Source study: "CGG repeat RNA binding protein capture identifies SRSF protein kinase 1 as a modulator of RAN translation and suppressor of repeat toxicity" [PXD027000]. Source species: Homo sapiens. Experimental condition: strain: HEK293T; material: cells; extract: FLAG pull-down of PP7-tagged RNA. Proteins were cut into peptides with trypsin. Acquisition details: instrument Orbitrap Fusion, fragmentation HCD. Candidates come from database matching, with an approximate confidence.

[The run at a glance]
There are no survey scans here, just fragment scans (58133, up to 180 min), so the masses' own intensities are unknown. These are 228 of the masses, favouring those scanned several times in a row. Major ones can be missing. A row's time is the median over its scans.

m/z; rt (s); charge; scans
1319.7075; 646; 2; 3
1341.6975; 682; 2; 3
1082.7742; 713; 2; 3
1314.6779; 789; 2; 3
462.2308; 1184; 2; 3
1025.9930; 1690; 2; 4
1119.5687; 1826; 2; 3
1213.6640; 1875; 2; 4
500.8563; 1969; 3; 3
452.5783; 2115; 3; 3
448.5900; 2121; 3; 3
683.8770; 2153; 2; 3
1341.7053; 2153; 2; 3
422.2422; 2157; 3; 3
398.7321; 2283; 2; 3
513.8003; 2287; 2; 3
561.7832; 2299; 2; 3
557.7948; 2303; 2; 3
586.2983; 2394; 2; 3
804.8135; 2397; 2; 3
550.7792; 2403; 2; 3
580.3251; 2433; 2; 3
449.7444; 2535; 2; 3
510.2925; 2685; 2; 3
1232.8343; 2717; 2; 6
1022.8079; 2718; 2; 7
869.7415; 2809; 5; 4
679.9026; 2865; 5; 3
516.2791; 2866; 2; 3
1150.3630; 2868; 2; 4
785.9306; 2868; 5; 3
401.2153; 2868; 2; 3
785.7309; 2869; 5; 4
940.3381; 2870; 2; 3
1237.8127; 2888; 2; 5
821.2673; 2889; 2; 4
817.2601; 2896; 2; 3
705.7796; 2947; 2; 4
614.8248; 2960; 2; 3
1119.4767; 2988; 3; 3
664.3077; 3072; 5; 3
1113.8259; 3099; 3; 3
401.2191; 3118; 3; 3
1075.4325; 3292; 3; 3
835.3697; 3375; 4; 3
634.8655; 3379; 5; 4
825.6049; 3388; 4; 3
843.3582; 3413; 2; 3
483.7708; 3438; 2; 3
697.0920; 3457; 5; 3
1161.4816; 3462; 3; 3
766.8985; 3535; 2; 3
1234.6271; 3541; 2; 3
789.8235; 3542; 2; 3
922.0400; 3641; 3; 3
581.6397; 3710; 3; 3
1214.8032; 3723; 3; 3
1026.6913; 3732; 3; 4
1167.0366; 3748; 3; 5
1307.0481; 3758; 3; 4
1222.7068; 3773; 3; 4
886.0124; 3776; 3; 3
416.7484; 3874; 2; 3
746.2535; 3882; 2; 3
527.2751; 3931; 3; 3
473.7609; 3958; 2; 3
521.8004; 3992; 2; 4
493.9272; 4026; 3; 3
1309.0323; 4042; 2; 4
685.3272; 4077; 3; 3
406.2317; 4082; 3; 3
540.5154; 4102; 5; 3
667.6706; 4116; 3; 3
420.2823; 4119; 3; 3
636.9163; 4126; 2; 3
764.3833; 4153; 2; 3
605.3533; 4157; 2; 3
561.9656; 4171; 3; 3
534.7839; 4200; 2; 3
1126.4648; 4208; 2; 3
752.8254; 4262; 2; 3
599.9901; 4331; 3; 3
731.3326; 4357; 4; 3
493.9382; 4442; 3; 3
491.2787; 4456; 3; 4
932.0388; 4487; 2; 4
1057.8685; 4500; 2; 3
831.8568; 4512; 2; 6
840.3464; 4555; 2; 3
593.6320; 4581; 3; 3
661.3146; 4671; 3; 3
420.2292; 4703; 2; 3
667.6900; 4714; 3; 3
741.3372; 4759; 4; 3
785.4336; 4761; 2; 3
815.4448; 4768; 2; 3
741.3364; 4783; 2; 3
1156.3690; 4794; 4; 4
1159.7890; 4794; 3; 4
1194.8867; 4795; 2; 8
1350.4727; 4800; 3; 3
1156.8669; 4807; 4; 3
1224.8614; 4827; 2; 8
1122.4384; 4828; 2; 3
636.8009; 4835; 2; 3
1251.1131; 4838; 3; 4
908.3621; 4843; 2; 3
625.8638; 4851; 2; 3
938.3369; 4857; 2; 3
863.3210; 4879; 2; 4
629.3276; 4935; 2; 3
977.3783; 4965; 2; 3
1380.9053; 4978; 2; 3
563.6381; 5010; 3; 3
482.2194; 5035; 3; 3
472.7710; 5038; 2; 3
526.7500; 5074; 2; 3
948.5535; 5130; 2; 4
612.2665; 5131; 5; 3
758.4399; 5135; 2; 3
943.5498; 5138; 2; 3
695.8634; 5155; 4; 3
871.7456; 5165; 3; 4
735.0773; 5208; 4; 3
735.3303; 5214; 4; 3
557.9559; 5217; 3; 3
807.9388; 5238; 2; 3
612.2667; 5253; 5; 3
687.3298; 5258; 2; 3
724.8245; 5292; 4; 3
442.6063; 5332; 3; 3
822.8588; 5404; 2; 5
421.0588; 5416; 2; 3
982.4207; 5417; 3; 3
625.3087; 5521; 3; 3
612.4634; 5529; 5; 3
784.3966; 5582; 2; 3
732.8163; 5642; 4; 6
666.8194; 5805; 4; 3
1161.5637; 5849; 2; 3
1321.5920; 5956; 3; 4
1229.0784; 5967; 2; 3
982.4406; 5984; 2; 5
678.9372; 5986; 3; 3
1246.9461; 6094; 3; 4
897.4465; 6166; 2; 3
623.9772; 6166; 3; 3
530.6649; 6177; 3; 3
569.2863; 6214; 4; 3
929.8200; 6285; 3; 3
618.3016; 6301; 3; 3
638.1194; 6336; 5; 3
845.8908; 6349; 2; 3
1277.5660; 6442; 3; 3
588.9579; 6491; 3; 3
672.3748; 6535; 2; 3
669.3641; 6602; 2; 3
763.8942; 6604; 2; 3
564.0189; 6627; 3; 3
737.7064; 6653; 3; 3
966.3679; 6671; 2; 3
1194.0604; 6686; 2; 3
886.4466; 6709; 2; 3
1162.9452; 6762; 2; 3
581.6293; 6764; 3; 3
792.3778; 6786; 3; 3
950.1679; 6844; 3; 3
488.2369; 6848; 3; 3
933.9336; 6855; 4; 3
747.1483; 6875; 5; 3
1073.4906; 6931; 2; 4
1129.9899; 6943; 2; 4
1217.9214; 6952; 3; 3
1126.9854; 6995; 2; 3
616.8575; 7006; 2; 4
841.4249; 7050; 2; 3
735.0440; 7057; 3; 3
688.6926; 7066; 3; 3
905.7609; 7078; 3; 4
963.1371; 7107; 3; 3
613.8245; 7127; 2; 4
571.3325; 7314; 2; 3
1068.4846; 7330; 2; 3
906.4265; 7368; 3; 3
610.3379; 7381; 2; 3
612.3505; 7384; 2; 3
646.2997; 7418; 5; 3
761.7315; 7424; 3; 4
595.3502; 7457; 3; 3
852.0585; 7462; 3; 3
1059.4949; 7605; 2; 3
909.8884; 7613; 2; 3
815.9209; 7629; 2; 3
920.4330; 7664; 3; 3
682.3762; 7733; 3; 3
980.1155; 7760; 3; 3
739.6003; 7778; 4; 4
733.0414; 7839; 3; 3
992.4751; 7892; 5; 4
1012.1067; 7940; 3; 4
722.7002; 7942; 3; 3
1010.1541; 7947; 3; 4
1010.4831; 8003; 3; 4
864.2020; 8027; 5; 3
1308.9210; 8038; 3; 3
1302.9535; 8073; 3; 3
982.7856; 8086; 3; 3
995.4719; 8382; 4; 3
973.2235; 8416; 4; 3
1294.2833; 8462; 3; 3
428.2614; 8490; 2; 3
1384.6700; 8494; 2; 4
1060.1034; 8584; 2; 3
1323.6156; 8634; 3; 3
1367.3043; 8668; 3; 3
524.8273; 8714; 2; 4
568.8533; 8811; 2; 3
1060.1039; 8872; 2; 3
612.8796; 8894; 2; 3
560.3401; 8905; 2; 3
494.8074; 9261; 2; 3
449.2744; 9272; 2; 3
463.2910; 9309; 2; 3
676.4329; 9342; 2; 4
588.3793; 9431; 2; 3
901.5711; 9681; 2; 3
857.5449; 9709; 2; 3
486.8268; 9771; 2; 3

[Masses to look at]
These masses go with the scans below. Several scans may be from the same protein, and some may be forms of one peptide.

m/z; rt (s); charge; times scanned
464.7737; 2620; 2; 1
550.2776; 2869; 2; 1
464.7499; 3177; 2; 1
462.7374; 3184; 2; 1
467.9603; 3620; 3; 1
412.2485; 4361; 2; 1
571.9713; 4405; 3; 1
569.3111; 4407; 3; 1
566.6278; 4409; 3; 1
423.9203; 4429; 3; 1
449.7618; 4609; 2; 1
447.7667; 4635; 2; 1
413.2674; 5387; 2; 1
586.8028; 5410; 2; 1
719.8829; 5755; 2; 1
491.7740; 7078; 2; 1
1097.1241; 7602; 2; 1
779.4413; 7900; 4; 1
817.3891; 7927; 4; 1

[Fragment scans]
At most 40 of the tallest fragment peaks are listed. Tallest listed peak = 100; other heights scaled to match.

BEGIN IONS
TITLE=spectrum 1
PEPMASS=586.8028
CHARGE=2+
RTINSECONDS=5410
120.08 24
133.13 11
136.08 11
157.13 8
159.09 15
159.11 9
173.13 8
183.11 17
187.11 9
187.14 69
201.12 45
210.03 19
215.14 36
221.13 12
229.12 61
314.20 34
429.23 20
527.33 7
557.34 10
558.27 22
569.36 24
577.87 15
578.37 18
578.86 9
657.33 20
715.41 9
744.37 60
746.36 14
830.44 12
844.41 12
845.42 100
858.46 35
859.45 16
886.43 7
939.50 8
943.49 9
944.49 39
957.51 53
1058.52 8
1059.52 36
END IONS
Sequences that fit:
1) LDVTSVEDYK[Label:2H(4)] 0.99
Protein: T-complex protein 1 subunit epsilon (CCT5, P48643)
Fragment matches: y1-H2O at 133.13 | Y immonium at 136.08 | internal SV-CO at 159.11 | internal SV at 187.11 | a2 at 201.12 | b2 at 229.12 | y2 at 314.20 | b4 at 429.23 | y4 at 558.27 | y5 at 657.33 | b7 at 744.37 | y7 at 845.42 | y8 at 944.49 | y9 at 1059.52

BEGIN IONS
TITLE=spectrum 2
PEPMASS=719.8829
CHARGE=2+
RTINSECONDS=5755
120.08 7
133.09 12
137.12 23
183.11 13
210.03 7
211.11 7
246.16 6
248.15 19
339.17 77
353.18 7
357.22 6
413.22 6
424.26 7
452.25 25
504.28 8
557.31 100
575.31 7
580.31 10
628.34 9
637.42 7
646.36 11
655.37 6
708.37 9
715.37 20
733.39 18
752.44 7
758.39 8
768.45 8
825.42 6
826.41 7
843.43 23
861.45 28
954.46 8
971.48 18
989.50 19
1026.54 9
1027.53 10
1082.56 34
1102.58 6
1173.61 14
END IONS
Sequences that fit:
1) EK[Label:13C(6)15N(2)]FEEMIQQIK[Label:13C(6)15N(2)] 0.85
2) other 0.15
Protein: T-complex protein 1 subunit epsilon (CCT5, P48643)
Fragment matches: F immonium at 120.08 | y1-H2O at 137.12 | b2-H2O at 248.15 | b3 at 413.22 | y5 at 637.42 | y10-H2O^2 at 646.36 | y10^2 at 655.37 | y6 at 768.45 | y8 at 1026.54 | y8 M+1 at 1027.53 | y9 at 1173.61

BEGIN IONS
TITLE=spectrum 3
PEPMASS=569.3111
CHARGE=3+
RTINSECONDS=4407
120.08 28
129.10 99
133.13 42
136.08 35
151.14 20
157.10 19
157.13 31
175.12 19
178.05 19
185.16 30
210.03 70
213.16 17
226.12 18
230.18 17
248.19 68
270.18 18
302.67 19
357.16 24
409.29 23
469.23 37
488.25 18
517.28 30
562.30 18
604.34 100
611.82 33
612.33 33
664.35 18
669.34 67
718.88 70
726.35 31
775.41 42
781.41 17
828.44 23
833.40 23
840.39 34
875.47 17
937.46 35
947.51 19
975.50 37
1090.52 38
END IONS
Sequences that fit:
1) GVIVDK[Label:2H(4)]DFSHPQMPK[Label:2H(4)] 0.99
Protein: T-complex protein 1 subunit epsilon (CCT5, P48643)
Fragment matches: F immonium at 120.08 | a2 at 129.10 | y1-H2O at 133.13 | y1 at 151.14 | b2 at 157.10 | internal VI-CO at 185.16 | internal VI at 213.16 | internal PQ at 226.12 | y2-H2O at 230.18 | y2 at 248.19 | b3 at 270.18 | y5^2 at 302.67 | internal PQM at 357.16 | y8^2 at 488.25 | y13^3 at 517.28 | y5 at 604.34 | y10^2 at 611.82 | b12^2 at 664.35 | y11^2 at 669.34 | y12^2 at 718.88 | y13^2 at 775.41 | y7 at 828.44 | b9-H2O at 947.51 | y8 at 975.50 | y9 at 1090.52

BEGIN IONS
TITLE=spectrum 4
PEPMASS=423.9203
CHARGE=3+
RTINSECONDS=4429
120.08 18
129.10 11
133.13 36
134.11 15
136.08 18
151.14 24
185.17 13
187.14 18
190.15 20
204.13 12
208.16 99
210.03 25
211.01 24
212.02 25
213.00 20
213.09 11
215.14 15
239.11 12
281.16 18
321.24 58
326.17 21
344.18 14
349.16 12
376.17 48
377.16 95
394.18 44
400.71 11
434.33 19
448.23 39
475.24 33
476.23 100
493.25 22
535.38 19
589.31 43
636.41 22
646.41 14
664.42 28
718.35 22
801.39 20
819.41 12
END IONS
Sequences that fit:
1) QQHVIETLIGK[Label:2H(4)] 0.99
Protein: T-complex protein 1 subunit epsilon (CCT5, P48643)
Fragment matches: y1-H2O at 133.13 | y1-NH3 at 134.11 | y1 at 151.14 | internal TL-CO at 187.14 | y2-H2O at 190.15 | y2 at 208.16 | internal TL at 215.14 | b2-H2O at 239.11 | y3 at 321.24 | internal IET-H2O at 326.17 | internal IET at 344.18 | b3-H2O at 376.17 | b3-NH3 at 377.16 | b3 at 394.18 | y4 at 434.33 | b4-H2O at 475.24 | b4-NH3 at 476.23 | b4 at 493.25 | y5 at 535.38 | b5-NH3 at 589.31 | y6-H2O at 646.41 | y6 at 664.42 | b6-NH3 at 718.35 | b7-NH3 at 819.41

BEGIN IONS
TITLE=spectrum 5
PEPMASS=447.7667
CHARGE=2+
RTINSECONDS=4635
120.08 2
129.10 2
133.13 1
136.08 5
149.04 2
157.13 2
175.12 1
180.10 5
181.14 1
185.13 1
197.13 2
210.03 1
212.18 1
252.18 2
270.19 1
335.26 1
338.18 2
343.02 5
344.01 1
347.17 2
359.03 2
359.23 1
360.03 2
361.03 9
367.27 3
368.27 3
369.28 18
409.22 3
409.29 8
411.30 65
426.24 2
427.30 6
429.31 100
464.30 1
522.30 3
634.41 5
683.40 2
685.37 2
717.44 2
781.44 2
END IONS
Sequences that fit:
1) LM[Oxidation]GLEALK[Label:2H(4)] 0.65
2) other 0.35
Protein: T-complex protein 1 subunit epsilon (CCT5, P48643), if the peptide is right
Fragment matches: y1-H2O at 133.13 | b2-CH4SO at 197.13 | y3 at 335.26 | y4 at 464.30 | y6 at 634.41 | y7-CH4SO at 717.44 | y7 at 781.44

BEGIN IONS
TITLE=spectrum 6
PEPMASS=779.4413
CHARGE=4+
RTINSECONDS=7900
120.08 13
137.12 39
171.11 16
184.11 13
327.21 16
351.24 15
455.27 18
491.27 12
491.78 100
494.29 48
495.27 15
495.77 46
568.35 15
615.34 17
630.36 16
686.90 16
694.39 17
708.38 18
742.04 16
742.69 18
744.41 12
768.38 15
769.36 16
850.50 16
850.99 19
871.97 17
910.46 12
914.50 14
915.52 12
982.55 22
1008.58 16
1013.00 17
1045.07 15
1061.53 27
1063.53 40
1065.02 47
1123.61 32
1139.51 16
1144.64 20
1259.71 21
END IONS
Sequences that fit:
1) VAIEHLDK[Label:13C(6)15N(2)]ISDSVLVDIK[Label:13C(6)15N(2)]DTEPLIQTAK[Label:13C(6)15N(2)] 0.90
Protein: T-complex protein 1 subunit epsilon (CCT5, P48643)
Fragment matches: y1-H2O at 137.12 | b2 at 171.11 | y3 at 327.21 | y4 at 455.27 | y5 at 568.35 | b11^2 at 615.34 | y11^2 at 630.36 | y12^2 at 686.90 | b13^2 at 708.38 | y13^2 at 744.41 | y15^2 at 850.50 | y15^2 M+1 at 850.99 | b16^2 at 871.97 | y9 at 1008.58 | b19-H2O^2 at 1045.07 | y10 at 1123.61 | y11 at 1259.71

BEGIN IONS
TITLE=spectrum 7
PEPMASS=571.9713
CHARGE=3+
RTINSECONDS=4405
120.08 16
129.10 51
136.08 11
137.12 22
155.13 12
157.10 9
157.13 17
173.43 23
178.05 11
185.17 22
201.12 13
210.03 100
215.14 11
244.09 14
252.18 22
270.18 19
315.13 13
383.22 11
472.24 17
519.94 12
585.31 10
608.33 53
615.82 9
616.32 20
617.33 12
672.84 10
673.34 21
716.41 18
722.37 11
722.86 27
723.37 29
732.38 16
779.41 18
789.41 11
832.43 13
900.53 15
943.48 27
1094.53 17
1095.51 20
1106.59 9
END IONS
Against scan 3, this peptide measures about 7.98 Da heavier. Recurring here: that scan's b2 and b3. Moved by the same mass, divided by the ion's charge: that scan's y10^2 to 615.82, y11^2 to 673.34, y12^2 to 722.86, y13^2 to 779.41, y13^3 to 519.94.
Sequences that fit:
1) GVIVDK[Label:13C(6)15N(2)]DFSHPQMPK[Label:13C(6)15N(2)] 0.99
Protein: T-complex protein 1 subunit epsilon (CCT5, P48643)
Fragment matches: F immonium at 120.08 | a2 at 129.10 | y1-H2O at 137.12 | y1 at 155.13 | b2 at 157.10 | y2 at 252.18 | b3 at 270.18 | y3 at 383.22 | y13^3 at 519.94 | y5 at 608.33 | y10^2 at 615.82 | y11^2 at 673.34 | y12^2 at 722.86 | y13^2 at 779.41 | y7 at 832.43 | y9 at 1094.53 | b10 at 1106.59

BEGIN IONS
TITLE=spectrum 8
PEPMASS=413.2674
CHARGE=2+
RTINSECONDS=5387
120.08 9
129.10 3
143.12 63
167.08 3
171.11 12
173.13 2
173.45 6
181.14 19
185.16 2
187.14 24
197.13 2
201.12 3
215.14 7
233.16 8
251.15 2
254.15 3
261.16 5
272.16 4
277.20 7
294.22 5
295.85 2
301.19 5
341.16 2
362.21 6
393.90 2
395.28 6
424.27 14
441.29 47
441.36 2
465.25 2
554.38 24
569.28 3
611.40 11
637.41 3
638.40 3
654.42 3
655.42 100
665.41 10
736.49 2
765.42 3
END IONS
Sequences that fit:
1) AVTIFIR[Label:13C(6)] 0.99
Protein: T-complex protein 1 subunit epsilon (CCT5, P48643) (or a close relative)
Fragment matches: F immonium at 120.08 | a2 at 143.12 | b2 at 171.11 | internal VT-CO at 173.13 | y1 at 181.14 | internal TI-CO at 187.14 | internal TI-H2O at 197.13 | internal VT at 201.12 | internal TI at 215.14 | internal IF-CO at 233.16 | b3-H2O at 254.15 | internal IF at 261.16 | b3 at 272.16 | y2-NH3 at 277.20 | y2 at 294.22 | internal TIF at 362.21 | y3-NH3 at 424.27 | y3 at 441.29 | y4 at 554.38 | y5-H2O at 637.41 | y5-NH3 at 638.40 | y5 at 655.42 | y6-H2O at 736.49

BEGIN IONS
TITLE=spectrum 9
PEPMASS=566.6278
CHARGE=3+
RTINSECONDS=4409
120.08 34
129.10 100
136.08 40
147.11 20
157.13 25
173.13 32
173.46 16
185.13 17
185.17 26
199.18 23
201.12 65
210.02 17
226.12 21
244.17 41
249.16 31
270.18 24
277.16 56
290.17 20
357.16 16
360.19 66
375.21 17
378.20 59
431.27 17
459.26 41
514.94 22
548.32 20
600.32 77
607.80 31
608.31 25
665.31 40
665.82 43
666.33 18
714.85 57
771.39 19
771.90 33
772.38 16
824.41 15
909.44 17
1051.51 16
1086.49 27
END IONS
Compared with scan 3, this peptide measures about 8.05 Da lighter. Shared peaks include scan 3's b3. Shifted by that mass, divided by the ion's charge: that scan's y10^2 to 607.80, y11^2 to 665.31, y12^2 to 714.85, y13^2 to 771.39.
Sequences that fit:
1) GVIVDKDFSHPQMPK 0.99
Protein: T-complex protein 1 subunit epsilon (CCT5, P48643)
Fragment matches: F immonium at 120.08 | a2 at 129.10 | y1 at 147.11 | y2 at 244.17 | b3 at 270.18 | internal PQM at 357.16 | y3 at 375.21 | y5 at 600.32 | y10^2 at 607.80 | y11^2 at 665.31 | y11^2 M+1 at 665.82 | y12^2 at 714.85 | y13^2 at 771.39 | y13^2 M+1 at 771.90 | y7 at 824.41 | y9 at 1086.49

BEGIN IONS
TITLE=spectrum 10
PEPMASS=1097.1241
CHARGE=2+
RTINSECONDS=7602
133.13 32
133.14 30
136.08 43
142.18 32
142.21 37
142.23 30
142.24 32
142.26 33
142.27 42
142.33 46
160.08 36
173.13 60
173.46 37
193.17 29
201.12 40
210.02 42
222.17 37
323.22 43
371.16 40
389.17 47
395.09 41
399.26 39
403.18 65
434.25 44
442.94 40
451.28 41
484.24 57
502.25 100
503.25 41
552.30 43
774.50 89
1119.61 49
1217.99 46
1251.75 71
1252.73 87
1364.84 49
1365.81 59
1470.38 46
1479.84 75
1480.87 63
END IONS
Sequences that fit:
1) ISDSVLVDIK[Label:2H(4)]DTEPLIQTAK[Label:2H(4)] 0.99
Protein: T-complex protein 1 subunit epsilon (CCT5, P48643)
Fragment matches: y1-H2O at 133.13 | a2 at 173.13 | b2 at 201.12 | y2 at 222.17 | y3 at 323.22 | internal SDSV at 389.17 | internal SVLV at 399.26 | b4 at 403.18 | y4-NH3 at 434.25 | y4 at 451.28 | b5-H2O at 484.24 | b5 at 502.25 | y7 at 774.50 | y10 at 1119.61 | y11 at 1251.75 | y12 at 1364.84 | y13 at 1479.84

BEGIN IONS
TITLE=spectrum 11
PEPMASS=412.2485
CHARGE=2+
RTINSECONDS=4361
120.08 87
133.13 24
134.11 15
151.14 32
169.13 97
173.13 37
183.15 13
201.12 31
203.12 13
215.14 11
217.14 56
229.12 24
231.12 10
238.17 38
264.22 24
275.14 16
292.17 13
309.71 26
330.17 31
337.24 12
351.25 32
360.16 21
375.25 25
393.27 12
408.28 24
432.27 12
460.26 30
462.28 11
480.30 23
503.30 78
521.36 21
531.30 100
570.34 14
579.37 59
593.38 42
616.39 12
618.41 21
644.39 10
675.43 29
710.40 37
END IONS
Sequences that fit:
1) LMVELSK[Label:2H(4)] 0.99
Protein: T-complex protein 1 subunit epsilon (CCT5, P48643)
Fragment matches: y1-H2O at 133.13 | y1-NH3 at 134.11 | y1 at 151.14 | a2 at 217.14 | y2 at 238.17 | internal ELS at 330.17 | y3 at 351.25 | internal MVE at 360.16 | y4-H2O at 462.28 | y4 at 480.30 | y5 at 579.37 | y6 at 710.40

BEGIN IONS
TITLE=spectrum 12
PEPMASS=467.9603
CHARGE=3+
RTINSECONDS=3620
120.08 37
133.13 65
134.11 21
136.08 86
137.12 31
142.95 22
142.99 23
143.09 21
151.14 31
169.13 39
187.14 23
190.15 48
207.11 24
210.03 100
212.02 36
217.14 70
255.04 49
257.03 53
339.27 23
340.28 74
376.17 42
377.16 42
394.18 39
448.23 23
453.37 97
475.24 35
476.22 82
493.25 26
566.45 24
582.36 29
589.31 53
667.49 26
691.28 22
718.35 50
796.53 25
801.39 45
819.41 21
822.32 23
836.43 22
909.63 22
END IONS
Against scan 4, the neutral mass is about 132.12 Da heavier. The peaks in common include that scan's b3, b4 and y1. Shifted by that mass: that scan's y2 to 340.28 (y3 here), y3 to 453.37 (y4 here), y4 to 566.45 (y5 here), y5 to 667.49 (y6 here), y6 to 796.53 (y7 here).
Sequences that fit:
1) QQHVIETLIGK[Label:2H(4)]K[Label:2H(4)] 0.99
Protein: T-complex protein 1 subunit epsilon (CCT5, P48643)
Fragment matches: y1-H2O at 133.13 | y1-NH3 at 134.11 | y1 at 151.14 | internal GK[Label:2H(4)] at 190.15 | y3 at 340.28 | b3-H2O at 376.17 | b3-NH3 at 377.16 | b3 at 394.18 | y4 at 453.37 | b4-H2O at 475.24 | b4-NH3 at 476.22 | b4 at 493.25 | y5 at 566.45 | b5-NH3 at 589.31 | y6 at 667.49 | b6-NH3 at 718.35 | y7 at 796.53 | b7-NH3 at 819.41 | b7 at 836.43 | y8 at 909.63

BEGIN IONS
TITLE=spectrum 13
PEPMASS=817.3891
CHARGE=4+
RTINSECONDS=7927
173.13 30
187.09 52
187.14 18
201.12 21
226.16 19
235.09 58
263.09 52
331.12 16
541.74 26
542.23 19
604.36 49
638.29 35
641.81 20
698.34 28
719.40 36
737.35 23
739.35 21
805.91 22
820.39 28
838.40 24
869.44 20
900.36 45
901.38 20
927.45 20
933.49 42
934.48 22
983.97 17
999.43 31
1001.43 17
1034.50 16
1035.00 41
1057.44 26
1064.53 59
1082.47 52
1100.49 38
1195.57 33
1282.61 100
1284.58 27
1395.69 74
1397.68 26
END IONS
Sequences that fit:
1) MMVDK[Label:13C(6)15N(2)]DGDVTVTNDGATILSMMDVDHQIAK[Label:13C(6)15N(2)] 0.99
Protein: T-complex protein 1 subunit epsilon (CCT5, P48643)
Fragment matches: internal VT-CO at 173.13 | internal VT at 201.12 | y2 at 226.16 | a2 at 235.09 | b2 at 263.09 | internal TND at 331.12 | b10-H2O^2 at 541.74 | b10-NH3^2 at 542.23 | y5 at 604.36 | y11^2 at 641.81 | y12^2 at 698.34 | y6 at 719.40 | y16^2 at 869.44 | b8 at 900.36 | y8 at 933.49 | y18^2 at 983.97 | b9 at 999.43 | y19^2 at 1034.50 | y9 at 1064.53 | b10-H2O at 1082.47 | b10 at 1100.49 | y10 at 1195.57 | y11 at 1282.61 | y12 at 1395.69

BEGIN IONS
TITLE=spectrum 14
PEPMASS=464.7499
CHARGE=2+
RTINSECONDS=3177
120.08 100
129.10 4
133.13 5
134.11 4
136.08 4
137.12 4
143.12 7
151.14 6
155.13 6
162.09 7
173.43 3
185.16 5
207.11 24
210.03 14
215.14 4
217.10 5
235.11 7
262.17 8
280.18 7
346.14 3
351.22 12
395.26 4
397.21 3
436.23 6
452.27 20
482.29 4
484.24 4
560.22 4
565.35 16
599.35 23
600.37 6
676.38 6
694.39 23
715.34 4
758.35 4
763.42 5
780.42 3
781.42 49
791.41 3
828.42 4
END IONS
Sequences that fit:
1) FSELTAEK[Label:2H(4)] 0.99
Protein: T-complex protein 1 subunit epsilon (CCT5, P48643)
Fragment matches: F immonium at 120.08 | y1-H2O at 133.13 | y1-NH3 at 134.11 | y1 at 151.14 | a2 at 207.11 | internal LT at 215.14 | b2-H2O at 217.10 | b2 at 235.11 | y2-H2O at 262.17 | y2 at 280.18 | b3-H2O at 346.14 | y3 at 351.22 | y4 at 452.27 | y5 at 565.35 | y6-H2O at 676.38 | y6 at 694.39 | y7-H2O at 763.42 | y7 at 781.42

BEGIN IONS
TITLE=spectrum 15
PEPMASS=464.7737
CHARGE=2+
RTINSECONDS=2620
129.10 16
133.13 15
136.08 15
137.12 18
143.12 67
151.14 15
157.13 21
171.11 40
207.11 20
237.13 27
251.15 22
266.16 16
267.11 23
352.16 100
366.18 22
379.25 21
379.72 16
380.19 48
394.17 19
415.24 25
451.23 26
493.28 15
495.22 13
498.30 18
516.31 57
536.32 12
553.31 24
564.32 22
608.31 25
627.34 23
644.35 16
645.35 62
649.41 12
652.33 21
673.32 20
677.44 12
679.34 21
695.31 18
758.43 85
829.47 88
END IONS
Sequences that fit:
1) VAIEHLDK[Label:2H(4)] 0.99
Protein: T-complex protein 1 subunit epsilon (CCT5, P48643)
Fragment matches: y1-H2O at 133.13 | a2 at 143.12 | y1 at 151.14 | b2 at 171.11 | internal HL at 251.15 | y2 at 266.16 | internal EH at 267.11 | internal HLD at 366.18 | y3 at 379.25 | y6^2 at 379.72 | internal IEH at 380.19 | y7^2 at 415.24 | internal AIEH at 451.23 | internal IEHL at 493.28 | internal EHLD at 495.22 | y4-H2O at 498.30 | y4 at 516.31 | y5-H2O at 627.34 | y5 at 645.35 | y6 at 758.43 | y7 at 829.47

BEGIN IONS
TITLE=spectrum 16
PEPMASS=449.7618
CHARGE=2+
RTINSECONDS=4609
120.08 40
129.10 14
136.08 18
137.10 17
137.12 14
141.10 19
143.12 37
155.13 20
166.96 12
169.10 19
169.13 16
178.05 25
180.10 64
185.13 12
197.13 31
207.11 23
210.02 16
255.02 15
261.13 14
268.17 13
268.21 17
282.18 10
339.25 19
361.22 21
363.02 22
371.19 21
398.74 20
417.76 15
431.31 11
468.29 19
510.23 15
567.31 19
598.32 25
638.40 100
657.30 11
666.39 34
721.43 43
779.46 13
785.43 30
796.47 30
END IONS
Sequences that fit:
1) LM[Oxidation]GLEALK[Label:13C(6)15N(2)] 0.99
Protein: T-complex protein 1 subunit epsilon (CCT5, P48643)
Fragment matches: y1-H2O at 137.12 | y1 at 155.13 | b2-CH4SO at 197.13 | b2 at 261.13 | y2 at 268.21 | y3 at 339.25 | internal GLEA at 371.19 | precursor-CH4SO^2 at 417.76 | y4 at 468.29 | b6-CH4SO at 567.31 | y6 at 638.40 | y7-CH4SO at 721.43 | y7 at 785.43

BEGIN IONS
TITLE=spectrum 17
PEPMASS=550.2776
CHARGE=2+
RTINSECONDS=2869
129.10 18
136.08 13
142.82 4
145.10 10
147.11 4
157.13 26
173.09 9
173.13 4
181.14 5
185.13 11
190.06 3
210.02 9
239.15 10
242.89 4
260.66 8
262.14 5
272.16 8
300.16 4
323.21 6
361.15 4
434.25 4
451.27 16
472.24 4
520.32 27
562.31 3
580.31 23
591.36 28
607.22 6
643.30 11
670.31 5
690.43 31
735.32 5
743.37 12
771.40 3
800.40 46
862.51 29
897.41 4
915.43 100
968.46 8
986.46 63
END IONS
Sequences that fit:
1) IADGYEQAAR[Label:13C(6)] 0.99
Protein: T-complex protein 1 subunit epsilon (CCT5, P48643)
Fragment matches: Y immonium at 136.08 | a2 at 157.13 | y1 at 181.14 | b2 at 185.13 | a3 at 272.16 | b3 at 300.16 | y3 at 323.21 | y4-NH3 at 434.25 | y4 at 451.27 | y5-H2O at 562.31 | y5 at 580.31 | y7 at 800.40 | y8-H2O at 897.41 | y8 at 915.43 | y9-H2O at 968.46 | y9 at 986.46

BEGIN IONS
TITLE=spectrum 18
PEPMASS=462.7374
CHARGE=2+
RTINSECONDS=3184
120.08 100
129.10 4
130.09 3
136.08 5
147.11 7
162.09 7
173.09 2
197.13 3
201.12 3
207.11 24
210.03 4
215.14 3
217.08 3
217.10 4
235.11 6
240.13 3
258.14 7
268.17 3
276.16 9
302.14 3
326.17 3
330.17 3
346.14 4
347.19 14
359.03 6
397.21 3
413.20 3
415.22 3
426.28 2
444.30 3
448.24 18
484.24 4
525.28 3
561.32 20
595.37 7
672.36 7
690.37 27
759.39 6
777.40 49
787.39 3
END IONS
Relative to scan 14, this peptide measures about 4.03 Da lighter. The peaks in common include that scan's b2. Moved by the same mass: that scan's y1 to 147.11, y2 to 276.16, y3 to 347.19, y4 to 448.24, y5 to 561.32.
Sequences that fit:
1) FSELTAEK 0.99
Protein: T-complex protein 1 subunit epsilon (CCT5, P48643)
Fragment matches: F immonium at 120.08 | y1-H2O at 129.10 | y1-NH3 at 130.09 | y1 at 147.11 | internal TA at 173.09 | internal LT-H2O at 197.13 | a2 at 207.11 | internal LT at 215.14 | b2-H2O at 217.10 | b2 at 235.11 | y2-H2O at 258.14 | y2 at 276.16 | internal TAE at 302.14 | y3-NH3 at 330.17 | b3-H2O at 346.14 | y3 at 347.19 | internal ELTA at 415.22 | y4 at 448.24 | y5 at 561.32 | y6-H2O at 672.36 | y6 at 690.37 | y7-H2O at 759.39 | y7 at 777.40

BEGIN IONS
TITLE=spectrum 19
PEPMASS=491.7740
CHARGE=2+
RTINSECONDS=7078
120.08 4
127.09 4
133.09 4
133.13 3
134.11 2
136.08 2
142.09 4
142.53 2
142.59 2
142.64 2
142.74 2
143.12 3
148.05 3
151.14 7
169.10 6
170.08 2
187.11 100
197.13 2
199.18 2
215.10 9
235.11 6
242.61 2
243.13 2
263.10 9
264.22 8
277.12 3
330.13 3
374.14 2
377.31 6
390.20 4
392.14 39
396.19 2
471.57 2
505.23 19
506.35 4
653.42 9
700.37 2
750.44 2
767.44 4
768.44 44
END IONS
Sequences that fit:
1) DVDFELIK[Label:2H(4)] 0.99
Protein: T-complex protein 1 subunit epsilon (CCT5, P48643)
Fragment matches: F immonium at 120.08 | y1-H2O at 133.13 | y1-NH3 at 134.11 | y1 at 151.14 | a2 at 187.11 | b2 at 215.10 | internal DF-CO at 235.11 | internal EL at 243.13 | internal DF at 263.10 | y2 at 264.22 | internal FE at 277.12 | b3 at 330.13 | internal DFE-H2O at 374.14 | y3 at 377.31 | internal FEL at 390.20 | internal DFE at 392.14 | internal DFEL at 505.23 | y4 at 506.35 | y5 at 653.42 | y6-H2O at 750.44 | y6 at 768.44

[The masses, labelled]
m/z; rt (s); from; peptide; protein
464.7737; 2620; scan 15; VAIEHLDK[Label:2H(4)]; CCT5
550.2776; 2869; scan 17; IADGYEQAAR[Label:13C(6)]; CCT5
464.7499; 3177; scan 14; FSELTAEK[Label:2H(4)]; CCT5
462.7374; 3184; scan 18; FSELTAEK; CCT5
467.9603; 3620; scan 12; QQHVIETLIGK[Label:2H(4)]K[Label:2H(4)]; CCT5
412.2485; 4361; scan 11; LMVELSK[Label:2H(4)]; CCT5
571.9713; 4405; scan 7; GVIVDK[Label:13C(6)15N(2)]DFSHPQMPK[Label:13C(6)15N(2)]; CCT5
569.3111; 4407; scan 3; GVIVDK[Label:2H(4)]DFSHPQMPK[Label:2H(4)]; CCT5
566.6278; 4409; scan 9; GVIVDKDFSHPQMPK; CCT5
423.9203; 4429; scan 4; QQHVIETLIGK[Label:2H(4)]; CCT5
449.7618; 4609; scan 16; LM[Oxidation]GLEALK[Label:13C(6)15N(2)]; CCT5
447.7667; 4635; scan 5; LM[Oxidation]GLEALK[Label:2H(4)] (uncertain); CCT5, if the peptide is right
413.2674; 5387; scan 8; AVTIFIR[Label:13C(6)]; CCT5 (or a close relative)
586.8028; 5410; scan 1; LDVTSVEDYK[Label:2H(4)]; CCT5
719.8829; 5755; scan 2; EK[Label:13C(6)15N(2)]FEEMIQQIK[Label:13C(6)15N(2)]; CCT5
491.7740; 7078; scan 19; DVDFELIK[Label:2H(4)]; CCT5
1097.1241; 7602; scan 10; ISDSVLVDIK[Label:2H(4)]DTEPLIQTAK[Label:2H(4)]; CCT5
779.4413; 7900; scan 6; VAIEHLDK[Label:13C(6)15N(2)]ISDSVLVDIK[Label:13C(6)15N(2)]DTEPLIQTAK[Label:13C(6)15N(2)]; CCT5
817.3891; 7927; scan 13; MMVDK[Label:13C(6)15N(2)]DGDVTVTNDGATILSMMDVDHQIAK[Label:13C(6)15N(2)]; CCT5

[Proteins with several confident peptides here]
- Scans 1, 2, 3, 4, 6, 7, 8, 9, 10, 11, 12, 13, 14, 15, 16, 17, 18 and 19: 15 peptides of T-complex protein 1 subunit epsilon (CCT5, P48643). These scans cover residues 28-35, 60-96, 133-170, 203-210, 227-241, 266-275, 283-293, 345-352, 382-388 and 503-514 of its 541 residues. 1 of the peptides could also come from a close relative. Scan 5 may belong here too.